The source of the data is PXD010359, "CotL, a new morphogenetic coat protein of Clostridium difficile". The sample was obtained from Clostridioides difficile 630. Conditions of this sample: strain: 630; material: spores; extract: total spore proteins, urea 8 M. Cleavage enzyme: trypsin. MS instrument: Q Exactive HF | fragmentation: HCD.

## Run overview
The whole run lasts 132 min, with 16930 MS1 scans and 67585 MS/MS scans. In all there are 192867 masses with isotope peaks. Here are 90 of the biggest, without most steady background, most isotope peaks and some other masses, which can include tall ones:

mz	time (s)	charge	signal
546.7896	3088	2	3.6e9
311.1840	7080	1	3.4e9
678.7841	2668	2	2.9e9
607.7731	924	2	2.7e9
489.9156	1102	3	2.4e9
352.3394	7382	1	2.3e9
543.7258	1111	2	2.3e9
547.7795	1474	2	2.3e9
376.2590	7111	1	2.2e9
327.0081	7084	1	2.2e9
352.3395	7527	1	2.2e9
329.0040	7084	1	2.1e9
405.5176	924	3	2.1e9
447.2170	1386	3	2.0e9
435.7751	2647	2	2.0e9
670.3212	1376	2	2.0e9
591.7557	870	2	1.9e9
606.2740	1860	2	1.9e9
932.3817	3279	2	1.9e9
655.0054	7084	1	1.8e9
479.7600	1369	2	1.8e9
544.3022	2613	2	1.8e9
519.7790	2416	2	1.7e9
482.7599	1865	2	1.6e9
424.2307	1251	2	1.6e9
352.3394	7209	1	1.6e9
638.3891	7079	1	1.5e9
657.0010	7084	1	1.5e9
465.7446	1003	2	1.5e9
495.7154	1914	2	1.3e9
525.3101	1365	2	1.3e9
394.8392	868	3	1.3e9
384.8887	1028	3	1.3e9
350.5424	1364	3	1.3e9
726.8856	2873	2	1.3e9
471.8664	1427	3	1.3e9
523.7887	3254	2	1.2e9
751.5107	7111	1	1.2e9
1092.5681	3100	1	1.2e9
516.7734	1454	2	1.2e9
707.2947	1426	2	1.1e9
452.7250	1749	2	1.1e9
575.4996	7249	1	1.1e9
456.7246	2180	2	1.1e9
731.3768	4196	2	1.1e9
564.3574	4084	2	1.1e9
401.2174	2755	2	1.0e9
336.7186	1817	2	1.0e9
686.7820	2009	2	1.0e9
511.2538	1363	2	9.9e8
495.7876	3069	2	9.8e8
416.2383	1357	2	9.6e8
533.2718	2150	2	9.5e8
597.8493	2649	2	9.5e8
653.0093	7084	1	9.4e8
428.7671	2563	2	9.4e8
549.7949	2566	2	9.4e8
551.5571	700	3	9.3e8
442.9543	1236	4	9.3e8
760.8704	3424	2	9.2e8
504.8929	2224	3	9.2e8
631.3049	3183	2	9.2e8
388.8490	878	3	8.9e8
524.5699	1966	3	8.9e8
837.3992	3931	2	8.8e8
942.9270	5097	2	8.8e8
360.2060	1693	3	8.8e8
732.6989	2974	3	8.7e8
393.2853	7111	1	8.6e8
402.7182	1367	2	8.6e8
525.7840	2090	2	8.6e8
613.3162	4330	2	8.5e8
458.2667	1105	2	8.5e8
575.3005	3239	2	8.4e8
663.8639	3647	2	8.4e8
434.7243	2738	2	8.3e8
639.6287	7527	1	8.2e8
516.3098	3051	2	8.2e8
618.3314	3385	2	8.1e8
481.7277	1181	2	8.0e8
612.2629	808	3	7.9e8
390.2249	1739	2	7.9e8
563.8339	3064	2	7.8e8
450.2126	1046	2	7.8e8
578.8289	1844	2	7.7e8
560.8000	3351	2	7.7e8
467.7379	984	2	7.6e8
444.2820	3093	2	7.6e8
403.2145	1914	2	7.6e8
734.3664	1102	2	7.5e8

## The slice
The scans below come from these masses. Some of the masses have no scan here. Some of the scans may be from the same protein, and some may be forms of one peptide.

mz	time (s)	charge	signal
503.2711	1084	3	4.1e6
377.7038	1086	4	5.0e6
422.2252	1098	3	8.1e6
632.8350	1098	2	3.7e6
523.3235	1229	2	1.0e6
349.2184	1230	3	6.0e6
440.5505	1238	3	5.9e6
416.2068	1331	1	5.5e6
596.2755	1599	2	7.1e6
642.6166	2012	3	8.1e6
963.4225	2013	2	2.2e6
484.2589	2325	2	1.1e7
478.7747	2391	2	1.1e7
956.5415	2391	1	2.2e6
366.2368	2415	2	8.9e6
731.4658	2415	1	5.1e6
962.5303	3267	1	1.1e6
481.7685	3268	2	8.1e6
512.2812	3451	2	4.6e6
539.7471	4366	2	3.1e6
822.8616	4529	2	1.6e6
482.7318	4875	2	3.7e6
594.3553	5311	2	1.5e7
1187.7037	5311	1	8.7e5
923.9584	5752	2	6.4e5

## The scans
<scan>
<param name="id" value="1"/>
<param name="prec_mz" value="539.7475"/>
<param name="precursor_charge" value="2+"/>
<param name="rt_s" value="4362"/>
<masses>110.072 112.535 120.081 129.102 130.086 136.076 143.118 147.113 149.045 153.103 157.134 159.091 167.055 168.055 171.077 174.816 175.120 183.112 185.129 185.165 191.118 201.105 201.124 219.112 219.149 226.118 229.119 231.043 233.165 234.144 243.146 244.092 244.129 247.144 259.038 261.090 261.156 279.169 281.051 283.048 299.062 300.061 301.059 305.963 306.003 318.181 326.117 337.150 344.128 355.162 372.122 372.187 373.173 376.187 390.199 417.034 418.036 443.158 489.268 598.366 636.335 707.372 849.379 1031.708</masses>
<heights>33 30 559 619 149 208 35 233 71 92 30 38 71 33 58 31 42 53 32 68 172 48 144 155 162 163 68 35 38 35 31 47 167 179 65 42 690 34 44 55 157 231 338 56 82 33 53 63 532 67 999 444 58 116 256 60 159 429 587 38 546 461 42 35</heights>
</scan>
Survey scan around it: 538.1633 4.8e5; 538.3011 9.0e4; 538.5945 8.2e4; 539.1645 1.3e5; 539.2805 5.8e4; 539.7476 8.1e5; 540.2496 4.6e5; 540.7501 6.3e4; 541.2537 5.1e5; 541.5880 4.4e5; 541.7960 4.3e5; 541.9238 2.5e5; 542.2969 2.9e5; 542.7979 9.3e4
Assignment: C(pyrocam)DIAFVENK
Match confidence: favoured, 75%
Also possible: none
Source protein: lipoate--protein ligase (lplA, Q186L0), if the peptide is right
Annotated peaks:
* 120.081 = immonium F
* 129.102 = y1-H2O
* 130.086 = y1-NH3
* 147.113 = y1
* 157.134 = int(IA-CO)
* 185.129 = int(IA)
* 191.118 = int(AF-CO)
* 201.124 = int(DI-CO)
* 219.112 = int(AF)
* 219.149 = int(FV-CO)
* 229.119 = int(DI)
* 231.043 = a2
* 243.146 = y2-H2O
* 244.092 = int(EN)
* 244.129 = y2-NH3
* 247.144 = int(FV)
* 259.038 = b2
* 261.156 = y2
* 318.181 = int(AFV)
* 344.128 = a3
* 372.122 = b3
* 372.187 = y3-H2O
* 373.173 = y3-NH3
* 376.187 = int(FVE)
* 390.199 = y3
* 443.158 = b4
* 489.268 = y4
* 636.335 = y5
* 707.372 = y6

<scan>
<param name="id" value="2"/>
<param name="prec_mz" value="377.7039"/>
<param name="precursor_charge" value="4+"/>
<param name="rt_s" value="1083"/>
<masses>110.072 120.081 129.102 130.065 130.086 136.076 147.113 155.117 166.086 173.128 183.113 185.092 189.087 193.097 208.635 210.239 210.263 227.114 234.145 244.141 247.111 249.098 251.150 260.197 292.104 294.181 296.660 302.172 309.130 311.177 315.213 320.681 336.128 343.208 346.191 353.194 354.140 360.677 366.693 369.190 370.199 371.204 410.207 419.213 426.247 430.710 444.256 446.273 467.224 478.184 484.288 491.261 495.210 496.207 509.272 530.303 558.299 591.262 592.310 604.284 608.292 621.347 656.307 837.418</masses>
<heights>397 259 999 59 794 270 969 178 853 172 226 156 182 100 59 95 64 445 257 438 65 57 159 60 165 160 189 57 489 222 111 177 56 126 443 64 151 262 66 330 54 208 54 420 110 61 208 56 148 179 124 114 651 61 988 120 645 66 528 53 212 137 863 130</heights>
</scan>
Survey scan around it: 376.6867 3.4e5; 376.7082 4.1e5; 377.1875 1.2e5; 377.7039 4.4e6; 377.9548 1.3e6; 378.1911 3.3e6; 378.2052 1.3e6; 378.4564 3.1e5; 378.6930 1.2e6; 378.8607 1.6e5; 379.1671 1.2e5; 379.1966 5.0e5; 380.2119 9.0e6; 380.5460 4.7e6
Assignment: SRVTNISEHLHSK
Match confidence: secure, 99%
Also possible: none
Source protein: lipoate--protein ligase (lplA, Q186L0)
Annotated peaks:
* 110.072 = immonium H
* 129.102 = y1-H2O
* 130.086 = y1-NH3
* 147.113 = y1
* 227.114 = b2-NH3
* 234.145 = y2
* 244.141 = b2
* 302.172 = y5-H2O²⁺
* 311.177 = y5²⁺
* 315.213 = a3
* 336.128 = int(SEH-H2O)
* 343.208 = b3
* 353.194 = y3-H2O
* 354.140 = int(SEH)
* 366.693 = y6-H2O²⁺
* 371.204 = y3
* 410.207 = y7-H2O²⁺
* 419.213 = y7²⁺
* 426.247 = b4-H2O
* 444.256 = b4
* 467.224 = int(ISEH)
* 484.288 = y4
* 530.303 = a5
* 558.299 = b5
* 621.347 = y5
* 837.418 = y7

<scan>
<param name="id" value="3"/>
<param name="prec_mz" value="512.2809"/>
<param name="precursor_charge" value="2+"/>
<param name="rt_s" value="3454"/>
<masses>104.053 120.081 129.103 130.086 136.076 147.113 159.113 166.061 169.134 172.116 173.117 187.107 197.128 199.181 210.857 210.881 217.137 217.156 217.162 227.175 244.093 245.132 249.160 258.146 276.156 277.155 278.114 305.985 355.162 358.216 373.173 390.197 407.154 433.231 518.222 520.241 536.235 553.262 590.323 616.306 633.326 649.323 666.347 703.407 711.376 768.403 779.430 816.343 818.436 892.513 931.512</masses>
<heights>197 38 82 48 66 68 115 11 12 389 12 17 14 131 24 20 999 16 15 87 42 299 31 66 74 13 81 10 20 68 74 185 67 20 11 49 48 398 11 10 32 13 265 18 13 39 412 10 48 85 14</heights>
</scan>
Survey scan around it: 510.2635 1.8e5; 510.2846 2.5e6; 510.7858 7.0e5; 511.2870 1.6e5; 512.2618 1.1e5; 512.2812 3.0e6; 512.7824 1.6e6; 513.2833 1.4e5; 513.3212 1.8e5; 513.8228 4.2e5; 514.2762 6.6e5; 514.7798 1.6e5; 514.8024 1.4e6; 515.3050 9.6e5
Assignment: MLLIYNEK
Match confidence: secure, 99%
Also possible: none
Source protein: lipoate--protein ligase (lplA, Q186L0)
Annotated peaks:
* 104.053 = immonium M
* 129.103 = y1-H2O
* 130.086 = y1-NH3
* 136.076 = immonium Y
* 147.113 = y1
* 199.181 = int(LL-CO)
* 217.137 = a2
* 227.175 = int(LL)
* 244.093 = int(NE)
* 245.132 = b2
* 249.160 = int(IY-CO)
* 258.146 = y2-H2O
* 276.156 = y2
* 277.155 = int(IY)
* 278.114 = int(YN)
* 358.216 = b3
* 373.173 = y3-NH3
* 390.197 = y3
* 407.154 = int(YNE)
* 520.241 = int(IYNE)
* 536.235 = y4-NH3
* 553.262 = y4
* 649.323 = y5-NH3
* 666.347 = y5
* 779.430 = y6
* 892.513 = y7

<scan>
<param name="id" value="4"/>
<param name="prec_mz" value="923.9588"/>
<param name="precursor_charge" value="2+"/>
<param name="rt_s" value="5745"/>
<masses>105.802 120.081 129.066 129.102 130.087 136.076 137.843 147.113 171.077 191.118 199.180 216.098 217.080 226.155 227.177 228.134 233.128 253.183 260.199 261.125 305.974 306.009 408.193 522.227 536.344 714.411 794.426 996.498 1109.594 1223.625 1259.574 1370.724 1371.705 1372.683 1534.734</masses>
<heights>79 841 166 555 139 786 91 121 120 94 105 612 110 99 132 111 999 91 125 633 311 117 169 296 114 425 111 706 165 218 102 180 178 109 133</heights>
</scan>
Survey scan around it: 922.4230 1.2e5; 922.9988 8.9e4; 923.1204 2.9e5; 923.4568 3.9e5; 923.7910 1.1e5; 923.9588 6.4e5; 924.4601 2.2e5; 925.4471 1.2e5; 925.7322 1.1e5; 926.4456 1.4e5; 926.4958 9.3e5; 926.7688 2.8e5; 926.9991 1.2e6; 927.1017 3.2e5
Assignment: TNPYFNLAMEEYLLK selected as M+1
Match confidence: secure, 99%
Also possible: none
Source protein: lipoate--protein ligase (lplA, Q186L0)
Annotated peaks:
* 120.081 = immonium F
* 129.102 = y1-H2O
* 130.087 = y1-NH3
* 136.076 = immonium Y
* 147.113 = y1
* 199.180 = int(LL-CO)
* 216.098 = b2
* 227.177 = int(LL)
* 228.134 = int(NL)
* 233.128 = int(PY-CO)
* 260.199 = y2
* 261.125 = int(PY)
* 408.193 = int(PYF)
* 536.344 = y4
* 794.426 = y6
* 996.498 = y8
* 1109.594 = y9
* 1223.625 = y10
* 1370.724 = y11

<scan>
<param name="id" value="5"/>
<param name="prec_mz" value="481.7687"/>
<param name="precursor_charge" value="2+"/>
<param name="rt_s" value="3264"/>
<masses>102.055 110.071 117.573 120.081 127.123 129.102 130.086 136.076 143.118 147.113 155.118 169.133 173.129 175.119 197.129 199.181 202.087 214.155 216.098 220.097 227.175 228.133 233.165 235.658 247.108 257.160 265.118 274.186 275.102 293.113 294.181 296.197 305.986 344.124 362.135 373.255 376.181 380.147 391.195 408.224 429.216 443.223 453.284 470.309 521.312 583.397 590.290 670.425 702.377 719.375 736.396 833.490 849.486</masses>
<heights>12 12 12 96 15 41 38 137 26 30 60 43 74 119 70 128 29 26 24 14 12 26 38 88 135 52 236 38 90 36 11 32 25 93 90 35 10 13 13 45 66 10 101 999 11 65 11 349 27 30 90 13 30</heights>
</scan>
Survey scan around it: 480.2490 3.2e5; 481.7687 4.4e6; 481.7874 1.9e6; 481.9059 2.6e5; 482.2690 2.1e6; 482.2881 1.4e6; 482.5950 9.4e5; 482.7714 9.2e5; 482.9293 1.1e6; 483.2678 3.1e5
Assignment: EYSIPVVR
Match confidence: secure, 99%
Also possible: none
Source protein: lipoate--protein ligase (lplA, Q186L0)
Annotated peaks:
* 102.055 = a1
* 136.076 = immonium Y
* 169.133 = int(PV-CO)
* 175.119 = y1
* 197.129 = int(PV)
* 235.658 = y4²⁺
* 257.160 = y2-NH3
* 265.118 = a2
* 274.186 = y2
* 275.102 = b2-H2O
* 293.113 = b2
* 296.197 = int(PVV)
* 362.135 = b3-H2O
* 373.255 = y3
* 380.147 = b3
* 453.284 = y4-NH3
* 470.309 = y4
* 583.397 = y5
* 590.290 = b5
* 670.425 = y6
* 833.490 = y7

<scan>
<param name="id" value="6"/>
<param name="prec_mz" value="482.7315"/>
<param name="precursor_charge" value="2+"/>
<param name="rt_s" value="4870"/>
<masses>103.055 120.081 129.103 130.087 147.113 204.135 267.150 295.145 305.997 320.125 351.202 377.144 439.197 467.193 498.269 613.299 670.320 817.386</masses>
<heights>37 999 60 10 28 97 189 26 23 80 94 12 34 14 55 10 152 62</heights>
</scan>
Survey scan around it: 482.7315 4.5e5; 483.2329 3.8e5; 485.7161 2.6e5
Assignment: FFGDFFGK
Match confidence: secure, 99%
Also possible: none
Source protein: lipoate--protein ligase (lplA, Q186L0)
Annotated peaks:
* 120.081 = immonium F
* 129.103 = y1-H2O
* 130.087 = y1-NH3
* 147.113 = y1
* 204.135 = y2
* 267.150 = a2
* 295.145 = b2
* 320.125 = int(FGD)
* 351.202 = y3
* 439.197 = a4
* 467.193 = b4
* 498.269 = y4
* 613.299 = y5
* 670.320 = y6
* 817.386 = y7

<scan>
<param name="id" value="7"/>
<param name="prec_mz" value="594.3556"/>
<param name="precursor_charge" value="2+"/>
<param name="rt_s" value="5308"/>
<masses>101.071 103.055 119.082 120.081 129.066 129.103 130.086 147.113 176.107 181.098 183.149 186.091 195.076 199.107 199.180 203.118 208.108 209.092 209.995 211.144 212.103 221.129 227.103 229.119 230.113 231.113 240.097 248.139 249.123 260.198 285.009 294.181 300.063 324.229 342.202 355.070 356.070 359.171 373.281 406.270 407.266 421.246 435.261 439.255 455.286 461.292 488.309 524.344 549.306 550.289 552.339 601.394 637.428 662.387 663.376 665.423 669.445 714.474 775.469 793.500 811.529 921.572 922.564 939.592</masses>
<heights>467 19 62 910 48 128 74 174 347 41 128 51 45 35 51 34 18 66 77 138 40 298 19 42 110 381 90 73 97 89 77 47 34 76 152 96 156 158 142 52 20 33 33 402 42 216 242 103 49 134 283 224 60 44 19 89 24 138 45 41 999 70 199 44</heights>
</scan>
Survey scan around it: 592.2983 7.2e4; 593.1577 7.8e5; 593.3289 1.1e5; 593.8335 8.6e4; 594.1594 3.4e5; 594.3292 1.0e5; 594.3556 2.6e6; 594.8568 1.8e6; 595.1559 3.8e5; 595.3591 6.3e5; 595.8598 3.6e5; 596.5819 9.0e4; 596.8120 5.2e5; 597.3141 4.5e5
Assignment: FTQPIIDLLK
Match confidence: secure, 99%
Also possible: none
Source protein: lipoate--protein ligase (lplA, Q186L0)
Annotated peaks:
* 101.071 = immonium Q
* 120.081 = immonium F
* 129.103 = y1-H2O
* 130.086 = y1-NH3
* 147.113 = y1
* 183.149 = int(PI-CO)
* 211.144 = int(PI)
* 212.103 = int(TQ-H2O)
* 221.129 = a2
* 229.119 = int(ID)
* 230.113 = int(TQ)
* 231.113 = b2-H2O
* 249.123 = b2
* 260.198 = y2
* 324.229 = int(PII)
* 342.202 = int(IID)
* 359.171 = b3-H2O
* 373.281 = y3
* 406.270 = y7²⁺
* 439.255 = int(PIID)
* 455.286 = int(IIDL)
* 461.292 = y8-H2O²⁺
* 488.309 = y4
* 552.339 = int(PIIDL)
* 601.394 = y5
* 665.423 = int(PIIDLL)
* 714.474 = y6
* 811.529 = y7
* 921.572 = y8-H2O
* 922.564 = y8-NH3
* 939.592 = y8

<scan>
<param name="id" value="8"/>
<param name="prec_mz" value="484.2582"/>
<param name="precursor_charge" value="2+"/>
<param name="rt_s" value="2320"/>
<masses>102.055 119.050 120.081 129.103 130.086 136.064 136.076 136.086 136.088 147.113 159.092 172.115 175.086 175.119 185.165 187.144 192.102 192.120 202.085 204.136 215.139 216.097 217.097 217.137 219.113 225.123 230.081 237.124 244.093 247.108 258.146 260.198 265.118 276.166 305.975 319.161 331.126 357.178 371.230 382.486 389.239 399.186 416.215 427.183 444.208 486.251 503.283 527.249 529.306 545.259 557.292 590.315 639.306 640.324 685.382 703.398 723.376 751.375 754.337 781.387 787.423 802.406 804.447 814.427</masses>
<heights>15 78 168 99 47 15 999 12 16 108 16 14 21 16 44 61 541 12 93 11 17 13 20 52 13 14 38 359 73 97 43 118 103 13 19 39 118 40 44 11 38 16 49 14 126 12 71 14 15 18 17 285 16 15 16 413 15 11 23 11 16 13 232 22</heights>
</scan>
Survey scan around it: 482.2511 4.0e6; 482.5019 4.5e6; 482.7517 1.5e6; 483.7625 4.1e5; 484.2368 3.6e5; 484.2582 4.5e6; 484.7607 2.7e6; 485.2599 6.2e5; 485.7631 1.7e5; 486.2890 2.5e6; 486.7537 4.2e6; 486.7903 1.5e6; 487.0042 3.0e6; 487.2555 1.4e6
Assignment: YTLSNELK
Match confidence: secure, 99%
Also possible: none
Source protein: lipoate--protein ligase (lplA, Q186L0)
Annotated peaks:
* 102.055 = immonium E
* 129.103 = y1-H2O
* 130.086 = y1-NH3
* 136.076 = immonium Y
* 147.113 = y1
* 187.144 = int(TL-CO)
* 215.139 = int(TL)
* 216.097 = int(NE-CO)
* 237.124 = a2
* 244.093 = int(NE)
* 247.108 = b2-H2O
* 260.198 = y2
* 265.118 = b2
* 331.126 = int(SNE)
* 357.178 = int(NEL)
* 371.230 = y3-H2O
* 389.239 = y3
* 416.215 = int(TLSN)
* 444.208 = int(LSNE)
* 486.251 = y4-NH3
* 503.283 = y4
* 590.315 = y5
* 685.382 = y6-H2O
* 703.398 = y6
* 787.423 = y7-NH3
* 804.447 = y7

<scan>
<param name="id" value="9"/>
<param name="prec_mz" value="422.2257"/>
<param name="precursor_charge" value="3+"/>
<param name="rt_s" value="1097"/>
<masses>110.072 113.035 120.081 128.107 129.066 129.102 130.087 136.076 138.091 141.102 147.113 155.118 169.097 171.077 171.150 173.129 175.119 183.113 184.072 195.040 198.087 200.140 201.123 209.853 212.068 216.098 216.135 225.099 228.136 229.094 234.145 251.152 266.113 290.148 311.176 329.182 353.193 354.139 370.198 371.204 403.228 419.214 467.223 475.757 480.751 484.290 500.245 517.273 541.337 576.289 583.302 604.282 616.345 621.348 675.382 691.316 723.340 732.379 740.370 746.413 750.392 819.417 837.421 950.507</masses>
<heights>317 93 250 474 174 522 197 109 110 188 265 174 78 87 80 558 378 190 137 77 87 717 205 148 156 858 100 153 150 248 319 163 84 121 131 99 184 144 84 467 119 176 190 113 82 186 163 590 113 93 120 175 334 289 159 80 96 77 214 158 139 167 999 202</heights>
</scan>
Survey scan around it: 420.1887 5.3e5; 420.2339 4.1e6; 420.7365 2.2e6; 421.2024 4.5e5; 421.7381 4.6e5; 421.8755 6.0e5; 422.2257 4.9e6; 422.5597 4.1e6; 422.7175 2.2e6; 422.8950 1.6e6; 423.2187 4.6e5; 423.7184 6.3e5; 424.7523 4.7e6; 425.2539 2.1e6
Against scan 2, the neutral mass is about 243.13 Da lighter. Shared peaks include that scan's y1, y2, y3, y4, y5, y5²⁺, y7 and y7²⁺. Shifted by that mass: that scan's b4 to 201.123 (b2 here).
Assignment: VTNISEHLHSK
Match confidence: secure, 99%
Also possible: none
Source protein: lipoate--protein ligase (lplA, Q186L0)
Annotated peaks:
* 110.072 = immonium H
* 129.102 = y1-H2O
* 130.087 = y1-NH3
* 147.113 = y1
* 173.129 = a2
* 183.113 = b2-H2O
* 201.123 = b2
* 216.135 = y2-H2O
* 234.145 = y2
* 311.176 = y5²⁺
* 329.182 = int(TNI)
* 353.193 = y3-H2O
* 354.139 = int(SEH)
* 371.204 = y3
* 419.214 = y7²⁺
* 467.223 = int(ISEH)
* 475.757 = y8²⁺
* 484.290 = y4
* 583.302 = y10²⁺
* 621.348 = y5
* 732.379 = y6-H2O
* 750.392 = y6
* 819.417 = y7-H2O
* 837.421 = y7
* 950.507 = y8

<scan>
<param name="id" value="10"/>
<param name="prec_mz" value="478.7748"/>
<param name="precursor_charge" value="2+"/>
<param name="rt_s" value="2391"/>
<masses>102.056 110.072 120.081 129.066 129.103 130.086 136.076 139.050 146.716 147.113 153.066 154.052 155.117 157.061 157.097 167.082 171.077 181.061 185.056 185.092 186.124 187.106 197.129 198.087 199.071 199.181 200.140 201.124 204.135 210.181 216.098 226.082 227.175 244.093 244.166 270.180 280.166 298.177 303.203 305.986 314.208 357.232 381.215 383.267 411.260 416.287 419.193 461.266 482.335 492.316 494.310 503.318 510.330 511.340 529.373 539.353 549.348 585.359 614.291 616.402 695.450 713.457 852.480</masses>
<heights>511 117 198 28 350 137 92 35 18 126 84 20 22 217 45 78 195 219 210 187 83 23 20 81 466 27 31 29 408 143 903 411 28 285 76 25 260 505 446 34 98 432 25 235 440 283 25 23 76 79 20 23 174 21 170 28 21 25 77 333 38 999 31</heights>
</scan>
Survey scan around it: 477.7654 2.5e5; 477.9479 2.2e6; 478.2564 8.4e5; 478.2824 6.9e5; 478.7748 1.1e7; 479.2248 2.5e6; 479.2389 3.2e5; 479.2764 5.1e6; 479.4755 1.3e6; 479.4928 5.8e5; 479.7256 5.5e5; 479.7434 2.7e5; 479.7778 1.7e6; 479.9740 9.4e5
Assignment: NEPSIIVGK
Match confidence: secure, 99%
Also possible: none
Source protein: lipoate--protein ligase (lplA, Q186L0)
Annotated peaks:
* 102.056 = immonium E
* 129.103 = y1-H2O
* 130.086 = y1-NH3
* 147.113 = y1
* 157.097 = int(VG)
* 167.082 = int(PS-H2O)
* 185.092 = int(PS)
* 186.124 = y2-H2O
* 187.106 = y2-NH3
* 199.181 = int(II-CO)
* 201.124 = int(SI)
* 204.135 = y2
* 216.098 = a2
* 226.082 = b2-H2O
* 227.175 = int(II)
* 244.093 = b2
* 270.180 = int(IVG)
* 280.166 = int(PSI-H2O)
* 298.177 = int(PSI)
* 303.203 = y3
* 314.208 = int(SII)
* 357.232 = y7²⁺
* 383.267 = int(IIVG)
* 411.260 = int(PSII)
* 416.287 = y4
* 510.330 = int(PSIIV)
* 529.373 = y5
* 616.402 = y6
* 695.450 = y7-H2O
* 713.457 = y7

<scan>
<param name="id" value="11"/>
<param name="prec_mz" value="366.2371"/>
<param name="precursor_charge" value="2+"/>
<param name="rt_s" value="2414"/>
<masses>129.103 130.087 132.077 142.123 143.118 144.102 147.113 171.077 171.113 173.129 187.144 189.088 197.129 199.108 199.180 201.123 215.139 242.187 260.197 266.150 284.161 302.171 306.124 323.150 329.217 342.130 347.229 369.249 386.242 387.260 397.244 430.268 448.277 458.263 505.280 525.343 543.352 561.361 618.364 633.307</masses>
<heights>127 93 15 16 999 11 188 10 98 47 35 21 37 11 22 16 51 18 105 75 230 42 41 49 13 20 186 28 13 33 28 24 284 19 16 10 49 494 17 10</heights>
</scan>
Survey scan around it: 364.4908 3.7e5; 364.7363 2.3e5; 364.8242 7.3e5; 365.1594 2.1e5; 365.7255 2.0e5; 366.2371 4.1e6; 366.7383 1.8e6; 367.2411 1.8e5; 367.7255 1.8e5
Assignment: GIITSIK
Match confidence: probable, 95%
Also possible: none
Source protein: lipoate--protein ligase (lplA, Q186L0)
Annotated peaks:
* 129.103 = y1-H2O
* 130.087 = y1-NH3
* 143.118 = a2
* 147.113 = y1
* 171.077 = int(TS-H2O)
* 171.113 = b2
* 173.129 = int(SI-CO)
* 187.144 = int(IT-CO)
* 189.088 = int(TS)
* 197.129 = int(IT-H2O)
* 201.123 = int(SI)
* 215.139 = int(IT)
* 242.187 = y2-H2O
* 260.197 = y2
* 284.161 = int(ITS-H2O)
* 302.171 = int(ITS)
* 329.217 = y3-H2O
* 347.229 = y3
* 430.268 = y4-H2O
* 448.277 = y4
* 543.352 = y5-H2O
* 561.361 = y5

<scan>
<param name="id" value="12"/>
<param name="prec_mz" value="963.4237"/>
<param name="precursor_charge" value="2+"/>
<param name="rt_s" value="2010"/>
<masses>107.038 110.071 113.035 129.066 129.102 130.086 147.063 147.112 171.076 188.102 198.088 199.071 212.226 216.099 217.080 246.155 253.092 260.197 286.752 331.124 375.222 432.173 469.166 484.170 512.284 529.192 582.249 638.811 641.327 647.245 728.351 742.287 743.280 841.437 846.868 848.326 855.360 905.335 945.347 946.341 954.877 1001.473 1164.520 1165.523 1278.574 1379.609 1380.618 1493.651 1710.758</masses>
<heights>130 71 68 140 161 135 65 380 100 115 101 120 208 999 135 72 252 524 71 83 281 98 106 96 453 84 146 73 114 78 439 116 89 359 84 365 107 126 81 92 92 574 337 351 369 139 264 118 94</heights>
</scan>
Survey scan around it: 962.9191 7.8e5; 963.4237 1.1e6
Assignment: TNTDNTNYC(cam)LSEHDIK selected as M+1
Match confidence: secure, 99%
Also possible: none
Source protein: lipoate--protein ligase (lplA, Q186L0)
Annotated peaks:
* 110.071 = immonium H
* 129.102 = y1-H2O
* 130.086 = y1-NH3
* 147.112 = y1
* 188.102 = a2
* 198.088 = b2-H2O
* 199.071 = b2-NH3
* 216.099 = b2
* 217.080 = int(TD)
* 253.092 = int(HD)
* 260.197 = y2
* 331.124 = int(NTD)
* 375.222 = y3
* 432.173 = b4
* 469.166 = int(SEHD)
* 512.284 = y4
* 529.192 = b5-NH3
* 641.327 = y5
* 728.351 = y6
* 841.437 = y7
* 846.868 = y14-NH3²⁺
* 855.360 = y14²⁺
* 1001.473 = y8
* 1164.520 = y9
* 1165.523 = y9+i
* 1278.574 = y10
* 1379.609 = y11
* 1380.618 = y11+i
* 1493.651 = y12

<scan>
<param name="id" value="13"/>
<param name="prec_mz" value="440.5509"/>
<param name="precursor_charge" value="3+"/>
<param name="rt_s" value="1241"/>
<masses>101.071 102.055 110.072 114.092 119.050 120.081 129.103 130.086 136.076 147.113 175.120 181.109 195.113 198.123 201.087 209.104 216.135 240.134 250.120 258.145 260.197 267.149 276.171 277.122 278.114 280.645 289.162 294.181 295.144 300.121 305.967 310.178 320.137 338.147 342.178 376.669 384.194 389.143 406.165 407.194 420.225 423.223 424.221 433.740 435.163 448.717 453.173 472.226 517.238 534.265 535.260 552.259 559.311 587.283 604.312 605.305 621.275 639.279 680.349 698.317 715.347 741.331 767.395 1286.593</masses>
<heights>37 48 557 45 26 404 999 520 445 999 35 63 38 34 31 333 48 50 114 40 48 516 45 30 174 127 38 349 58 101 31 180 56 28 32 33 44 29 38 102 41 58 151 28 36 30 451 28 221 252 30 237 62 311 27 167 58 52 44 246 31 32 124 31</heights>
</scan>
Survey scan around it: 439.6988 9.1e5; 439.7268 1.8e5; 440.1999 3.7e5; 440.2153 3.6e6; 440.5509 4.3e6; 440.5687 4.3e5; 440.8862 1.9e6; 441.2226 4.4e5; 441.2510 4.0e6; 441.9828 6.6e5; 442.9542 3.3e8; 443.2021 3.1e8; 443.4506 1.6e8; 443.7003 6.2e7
Assignment: KFSGNAQYNYK
Match confidence: secure, 99%
Also possible: none
Source protein: lipoate--protein ligase (lplA, Q186L0)
Annotated peaks:
* 101.071 = immonium Q
* 120.081 = immonium F
* 129.103 = y1-H2O
* 130.086 = y1-NH3
* 136.076 = immonium Y
* 147.113 = y1
* 250.120 = int(YN-CO)
* 276.171 = b2
* 278.114 = int(YN)
* 310.178 = y2
* 407.194 = y3-NH3
* 420.225 = b4
* 424.221 = y3
* 448.717 = b8²⁺
* 517.238 = b5-NH3
* 534.265 = b5
* 587.283 = y4
* 605.305 = b6
* 698.317 = y5-NH3
* 715.347 = y5

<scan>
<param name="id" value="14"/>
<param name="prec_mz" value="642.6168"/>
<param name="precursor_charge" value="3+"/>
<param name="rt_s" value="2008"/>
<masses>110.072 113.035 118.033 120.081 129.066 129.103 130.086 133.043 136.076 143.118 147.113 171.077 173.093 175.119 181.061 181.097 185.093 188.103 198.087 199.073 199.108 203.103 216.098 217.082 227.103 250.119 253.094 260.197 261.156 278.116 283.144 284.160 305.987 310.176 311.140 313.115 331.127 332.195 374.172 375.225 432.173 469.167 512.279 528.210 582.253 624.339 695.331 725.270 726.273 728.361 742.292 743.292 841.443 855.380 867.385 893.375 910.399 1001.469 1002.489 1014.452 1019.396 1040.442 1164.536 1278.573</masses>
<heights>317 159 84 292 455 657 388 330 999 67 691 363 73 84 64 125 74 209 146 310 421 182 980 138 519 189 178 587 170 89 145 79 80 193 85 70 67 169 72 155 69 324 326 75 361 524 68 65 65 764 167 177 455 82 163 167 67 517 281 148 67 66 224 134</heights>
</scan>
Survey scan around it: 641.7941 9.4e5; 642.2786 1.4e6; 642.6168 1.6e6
Assignment: TNTDNTNYC(cam)LSEHDIK selected as M+1
Match confidence: secure, 99%
Also possible: none
Source protein: lipoate--protein ligase (lplA, Q186L0)
Annotated peaks:
* 110.072 = immonium H
* 129.103 = y1-H2O
* 130.086 = y1-NH3
* 133.043 = immonium C(cam)
* 136.076 = immonium Y
* 147.113 = y1
* 188.103 = a2
* 198.087 = b2-H2O
* 199.073 = b2-NH3
* 216.098 = b2
* 217.082 = int(TD)
* 250.119 = int(NY-CO)
* 253.094 = int(HD)
* 260.197 = y2
* 278.116 = int(NY)
* 313.115 = int(NTD-H2O)
* 331.127 = int(NTD)
* 375.225 = y3
* 432.173 = b4
* 469.167 = int(SEHD)
* 512.279 = y4
* 528.210 = b5-H2O
* 728.361 = y6
* 743.292 = b7-H2O
* 841.443 = y7
* 855.380 = y14²⁺
* 1001.469 = y8
* 1164.536 = y9
* 1278.573 = y10

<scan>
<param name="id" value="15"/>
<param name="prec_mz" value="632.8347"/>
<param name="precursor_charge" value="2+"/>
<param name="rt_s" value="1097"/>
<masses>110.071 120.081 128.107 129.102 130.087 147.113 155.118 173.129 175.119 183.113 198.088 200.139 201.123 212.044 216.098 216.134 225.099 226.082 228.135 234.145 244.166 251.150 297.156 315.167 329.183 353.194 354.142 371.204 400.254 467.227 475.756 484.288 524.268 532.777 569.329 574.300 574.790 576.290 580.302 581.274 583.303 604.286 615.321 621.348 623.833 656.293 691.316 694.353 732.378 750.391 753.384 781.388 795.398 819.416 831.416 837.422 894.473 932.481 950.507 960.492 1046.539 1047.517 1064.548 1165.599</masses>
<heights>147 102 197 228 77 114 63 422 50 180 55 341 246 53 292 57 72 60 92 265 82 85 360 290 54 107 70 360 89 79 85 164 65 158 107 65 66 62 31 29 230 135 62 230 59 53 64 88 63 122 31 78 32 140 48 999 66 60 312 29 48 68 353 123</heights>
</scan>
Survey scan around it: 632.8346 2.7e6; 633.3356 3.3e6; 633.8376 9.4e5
The same neutral mass as scan 9, at another charge and at about the same time. Shared peaks include that scan's y3, y4, y5, y6, y7, y8, y8²⁺ and y10²⁺.
Assignment: VTNISEHLHSK
Match confidence: secure, 99%
Also possible: none
Source protein: lipoate--protein ligase (lplA, Q186L0)
Annotated peaks:
* 110.071 = immonium H
* 129.102 = y1-H2O
* 130.087 = y1-NH3
* 147.113 = y1
* 173.129 = a2
* 183.113 = b2-H2O
* 198.088 = int(TN-H2O)
* 200.139 = int(NI-CO)
* 201.123 = b2
* 216.098 = int(TN)
* 216.134 = y2-H2O
* 225.099 = int(HS)
* 228.135 = int(NI)
* 234.145 = y2
* 251.150 = int(HL)
* 297.156 = b3-H2O
* 315.167 = b3
* 329.183 = int(TNI)
* 353.194 = y3-H2O
* 354.142 = int(SEH)
* 371.204 = y3
* 467.227 = int(ISEH)
* 475.756 = y8²⁺
* 484.288 = y4
* 524.268 = y9-NH3²⁺
* 532.777 = y9²⁺
* 574.300 = y10-H2O²⁺
* 574.790 = y10-NH3²⁺
* 583.303 = y10²⁺
* 621.348 = y5
* 623.833 = p-H2O²⁺
* 732.378 = y6-H2O
* 750.391 = y6
* 781.388 = b7
* 819.416 = y7-H2O
* 837.422 = y7
* 894.473 = b8
* 950.507 = y8
* 1046.539 = y9-H2O
* 1047.517 = y9-NH3
* 1064.548 = y9
* 1165.599 = y10

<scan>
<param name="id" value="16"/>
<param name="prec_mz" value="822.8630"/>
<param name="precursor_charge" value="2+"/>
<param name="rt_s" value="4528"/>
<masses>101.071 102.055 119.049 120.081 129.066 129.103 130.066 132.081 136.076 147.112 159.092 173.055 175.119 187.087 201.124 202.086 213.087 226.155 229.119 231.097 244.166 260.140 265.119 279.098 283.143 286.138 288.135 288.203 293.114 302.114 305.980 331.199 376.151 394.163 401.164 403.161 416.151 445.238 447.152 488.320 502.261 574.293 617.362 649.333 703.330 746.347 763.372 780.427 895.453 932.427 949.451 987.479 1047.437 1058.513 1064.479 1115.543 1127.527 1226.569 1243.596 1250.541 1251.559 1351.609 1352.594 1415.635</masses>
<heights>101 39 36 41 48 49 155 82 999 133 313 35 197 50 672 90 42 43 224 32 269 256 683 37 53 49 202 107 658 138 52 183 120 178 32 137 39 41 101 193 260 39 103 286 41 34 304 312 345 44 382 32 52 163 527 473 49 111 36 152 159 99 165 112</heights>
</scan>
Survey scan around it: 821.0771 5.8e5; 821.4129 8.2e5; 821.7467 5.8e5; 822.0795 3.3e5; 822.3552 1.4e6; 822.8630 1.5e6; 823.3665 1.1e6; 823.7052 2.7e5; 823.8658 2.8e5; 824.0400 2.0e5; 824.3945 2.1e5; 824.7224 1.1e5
Assignment: YETWDWNFGNSPK selected as M+1
Match confidence: secure, 99%
Also possible: none
Source protein: lipoate--protein ligase (lplA, Q186L0)
Annotated peaks:
* 102.055 = immonium E
* 120.081 = immonium F
* 129.103 = y1-H2O
* 136.076 = immonium Y
* 147.112 = y1
* 159.092 = immonium W
* 213.087 = int(ET-H2O)
* 226.155 = y2-H2O
* 231.097 = int(ET)
* 244.166 = y2
* 260.140 = int(TW-CO)
* 265.119 = a2
* 288.135 = int(TW)
* 293.114 = b2
* 302.114 = int(WD)
* 331.199 = y3
* 376.151 = b3-H2O
* 394.163 = b3
* 403.161 = int(TWD)
* 445.238 = y4
* 502.261 = y5
* 649.333 = y6
* 746.347 = y7-NH3
* 763.372 = y7
* 932.427 = y8-NH3
* 949.451 = y8
* 1047.437 = y9-NH3
* 1064.479 = y9
* 1250.541 = y10
* 1351.609 = y11

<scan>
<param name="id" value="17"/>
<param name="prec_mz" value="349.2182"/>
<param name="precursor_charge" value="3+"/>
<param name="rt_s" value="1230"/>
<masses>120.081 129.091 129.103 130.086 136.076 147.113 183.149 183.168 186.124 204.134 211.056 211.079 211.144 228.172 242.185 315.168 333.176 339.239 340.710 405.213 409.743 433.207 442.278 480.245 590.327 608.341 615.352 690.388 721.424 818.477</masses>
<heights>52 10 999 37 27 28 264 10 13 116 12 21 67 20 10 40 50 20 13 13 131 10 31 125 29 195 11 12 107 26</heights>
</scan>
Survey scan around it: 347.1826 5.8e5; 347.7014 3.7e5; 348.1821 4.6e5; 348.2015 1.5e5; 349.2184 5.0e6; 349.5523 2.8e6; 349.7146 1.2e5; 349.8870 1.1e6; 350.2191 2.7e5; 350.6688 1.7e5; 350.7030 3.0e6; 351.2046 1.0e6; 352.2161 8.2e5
Assignment: VKPIKFEGK
Match confidence: secure, 99%
Also possible: none
Source protein: lipoate--protein ligase (lplA, Q186L0)
Annotated peaks:
* 120.081 = immonium F
* 129.103 = y1-H2O
* 130.086 = y1-NH3
* 147.113 = y1
* 186.124 = y2-H2O
* 204.134 = y2
* 211.144 = b2-NH3
* 228.172 = b2
* 242.185 = int(IK)
* 315.168 = y3-H2O
* 333.176 = y3
* 339.239 = int(KPI)
* 405.213 = int(KFE)
* 409.743 = y7²⁺
* 480.245 = y4
* 590.327 = y5-H2O
* 608.341 = y5
* 615.352 = int(PIKFE)
* 721.424 = y6
* 818.477 = y7

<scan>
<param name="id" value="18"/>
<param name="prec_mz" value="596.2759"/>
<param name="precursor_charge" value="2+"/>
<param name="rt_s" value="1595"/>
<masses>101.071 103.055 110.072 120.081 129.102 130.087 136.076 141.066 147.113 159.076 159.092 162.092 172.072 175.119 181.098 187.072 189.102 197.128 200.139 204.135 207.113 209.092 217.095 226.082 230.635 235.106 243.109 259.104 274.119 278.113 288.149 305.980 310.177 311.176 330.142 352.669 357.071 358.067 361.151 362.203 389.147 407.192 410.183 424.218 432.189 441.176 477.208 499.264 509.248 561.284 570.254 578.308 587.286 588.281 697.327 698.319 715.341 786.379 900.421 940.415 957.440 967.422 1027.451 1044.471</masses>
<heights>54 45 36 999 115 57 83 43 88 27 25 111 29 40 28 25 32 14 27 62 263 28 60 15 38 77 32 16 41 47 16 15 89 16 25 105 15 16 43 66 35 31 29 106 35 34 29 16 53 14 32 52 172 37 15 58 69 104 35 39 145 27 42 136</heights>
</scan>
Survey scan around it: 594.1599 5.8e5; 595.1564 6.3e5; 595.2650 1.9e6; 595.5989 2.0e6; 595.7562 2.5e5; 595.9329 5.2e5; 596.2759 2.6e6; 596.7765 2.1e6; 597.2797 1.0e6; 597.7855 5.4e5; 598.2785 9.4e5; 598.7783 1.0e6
Relative to scan 13, the neutral mass is about 128.09 Da lighter. Shared peaks include that scan's y1, y2, y3, y4 and y5. Shifted by that mass: scan 13's b6 to 477.208 (b5 here).
Assignment: FSGNAQYNYK
Match confidence: secure, 99%
Also possible: none
Source protein: lipoate--protein ligase (lplA, Q186L0)
Annotated peaks:
* 101.071 = immonium Q
* 120.081 = immonium F
* 129.102 = y1-H2O
* 130.087 = y1-NH3
* 136.076 = immonium Y
* 147.113 = y1
* 172.072 = int(GN)
* 207.113 = a2
* 217.095 = b2-H2O
* 235.106 = b2
* 243.109 = int(GNA)
* 259.104 = int(SGN)
* 274.119 = b3-H2O
* 278.113 = int(YN)
* 310.177 = y2
* 330.142 = int(SGNA)
* 389.147 = b4-NH3
* 407.192 = y3-NH3
* 424.218 = y3
* 441.176 = int(YNY)
* 477.208 = b5
* 570.254 = y4-NH3
* 587.286 = y4
* 698.319 = y5-NH3
* 715.341 = y5
* 786.379 = y6
* 900.421 = y7
* 940.415 = y8-NH3
* 957.440 = y8
* 1027.451 = y9-NH3
* 1044.471 = y9

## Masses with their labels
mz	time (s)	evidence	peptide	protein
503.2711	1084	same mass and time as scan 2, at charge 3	SRVTNISEHLHSK	lplA
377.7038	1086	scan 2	SRVTNISEHLHSK	lplA
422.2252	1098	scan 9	VTNISEHLHSK	lplA
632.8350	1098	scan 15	VTNISEHLHSK	lplA
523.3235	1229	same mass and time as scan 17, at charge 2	VKPIKFEGK	lplA
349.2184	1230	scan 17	VKPIKFEGK	lplA
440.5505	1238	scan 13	KFSGNAQYNYK	lplA
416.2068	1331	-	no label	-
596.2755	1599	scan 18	FSGNAQYNYK	lplA
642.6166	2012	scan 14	TNTDNTNYC(cam)LSEHDIK selected as M+1	lplA
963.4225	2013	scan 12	TNTDNTNYC(cam)LSEHDIK selected as M+1	lplA
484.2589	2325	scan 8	YTLSNELK	lplA
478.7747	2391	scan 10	NEPSIIVGK	lplA
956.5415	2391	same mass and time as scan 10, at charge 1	NEPSIIVGK	lplA
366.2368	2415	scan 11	GIITSIK	lplA
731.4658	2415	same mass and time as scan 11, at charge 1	GIITSIK	lplA
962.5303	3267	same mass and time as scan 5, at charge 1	EYSIPVVR	lplA
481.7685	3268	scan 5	EYSIPVVR	lplA
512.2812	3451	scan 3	MLLIYNEK	lplA
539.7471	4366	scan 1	C(pyrocam)DIAFVENK (uncertain)	lplA, if the peptide is right
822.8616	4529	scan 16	YETWDWNFGNSPK selected as M+1	lplA
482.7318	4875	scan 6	FFGDFFGK	lplA
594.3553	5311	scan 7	FTQPIIDLLK	lplA
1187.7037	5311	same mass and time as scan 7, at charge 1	FTQPIIDLLK	lplA
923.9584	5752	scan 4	TNPYFNLAMEEYLLK selected as M+1	lplA

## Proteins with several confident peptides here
- Scans 2, 3, 4, 5, 6, 7, 8, 9, 10, 11, 12, 13, 14, 15, 16, 17 and 18: 15 peptides of lipoate--protein ligase (lplA, Q186L0). These scans cover residues 1-23, 35-43, 58-65, 98-107, 127-137, 161-169, 176-188, 205-220, 230-250 and 265-279 of its 328 residues. Scan 1 may belong here too.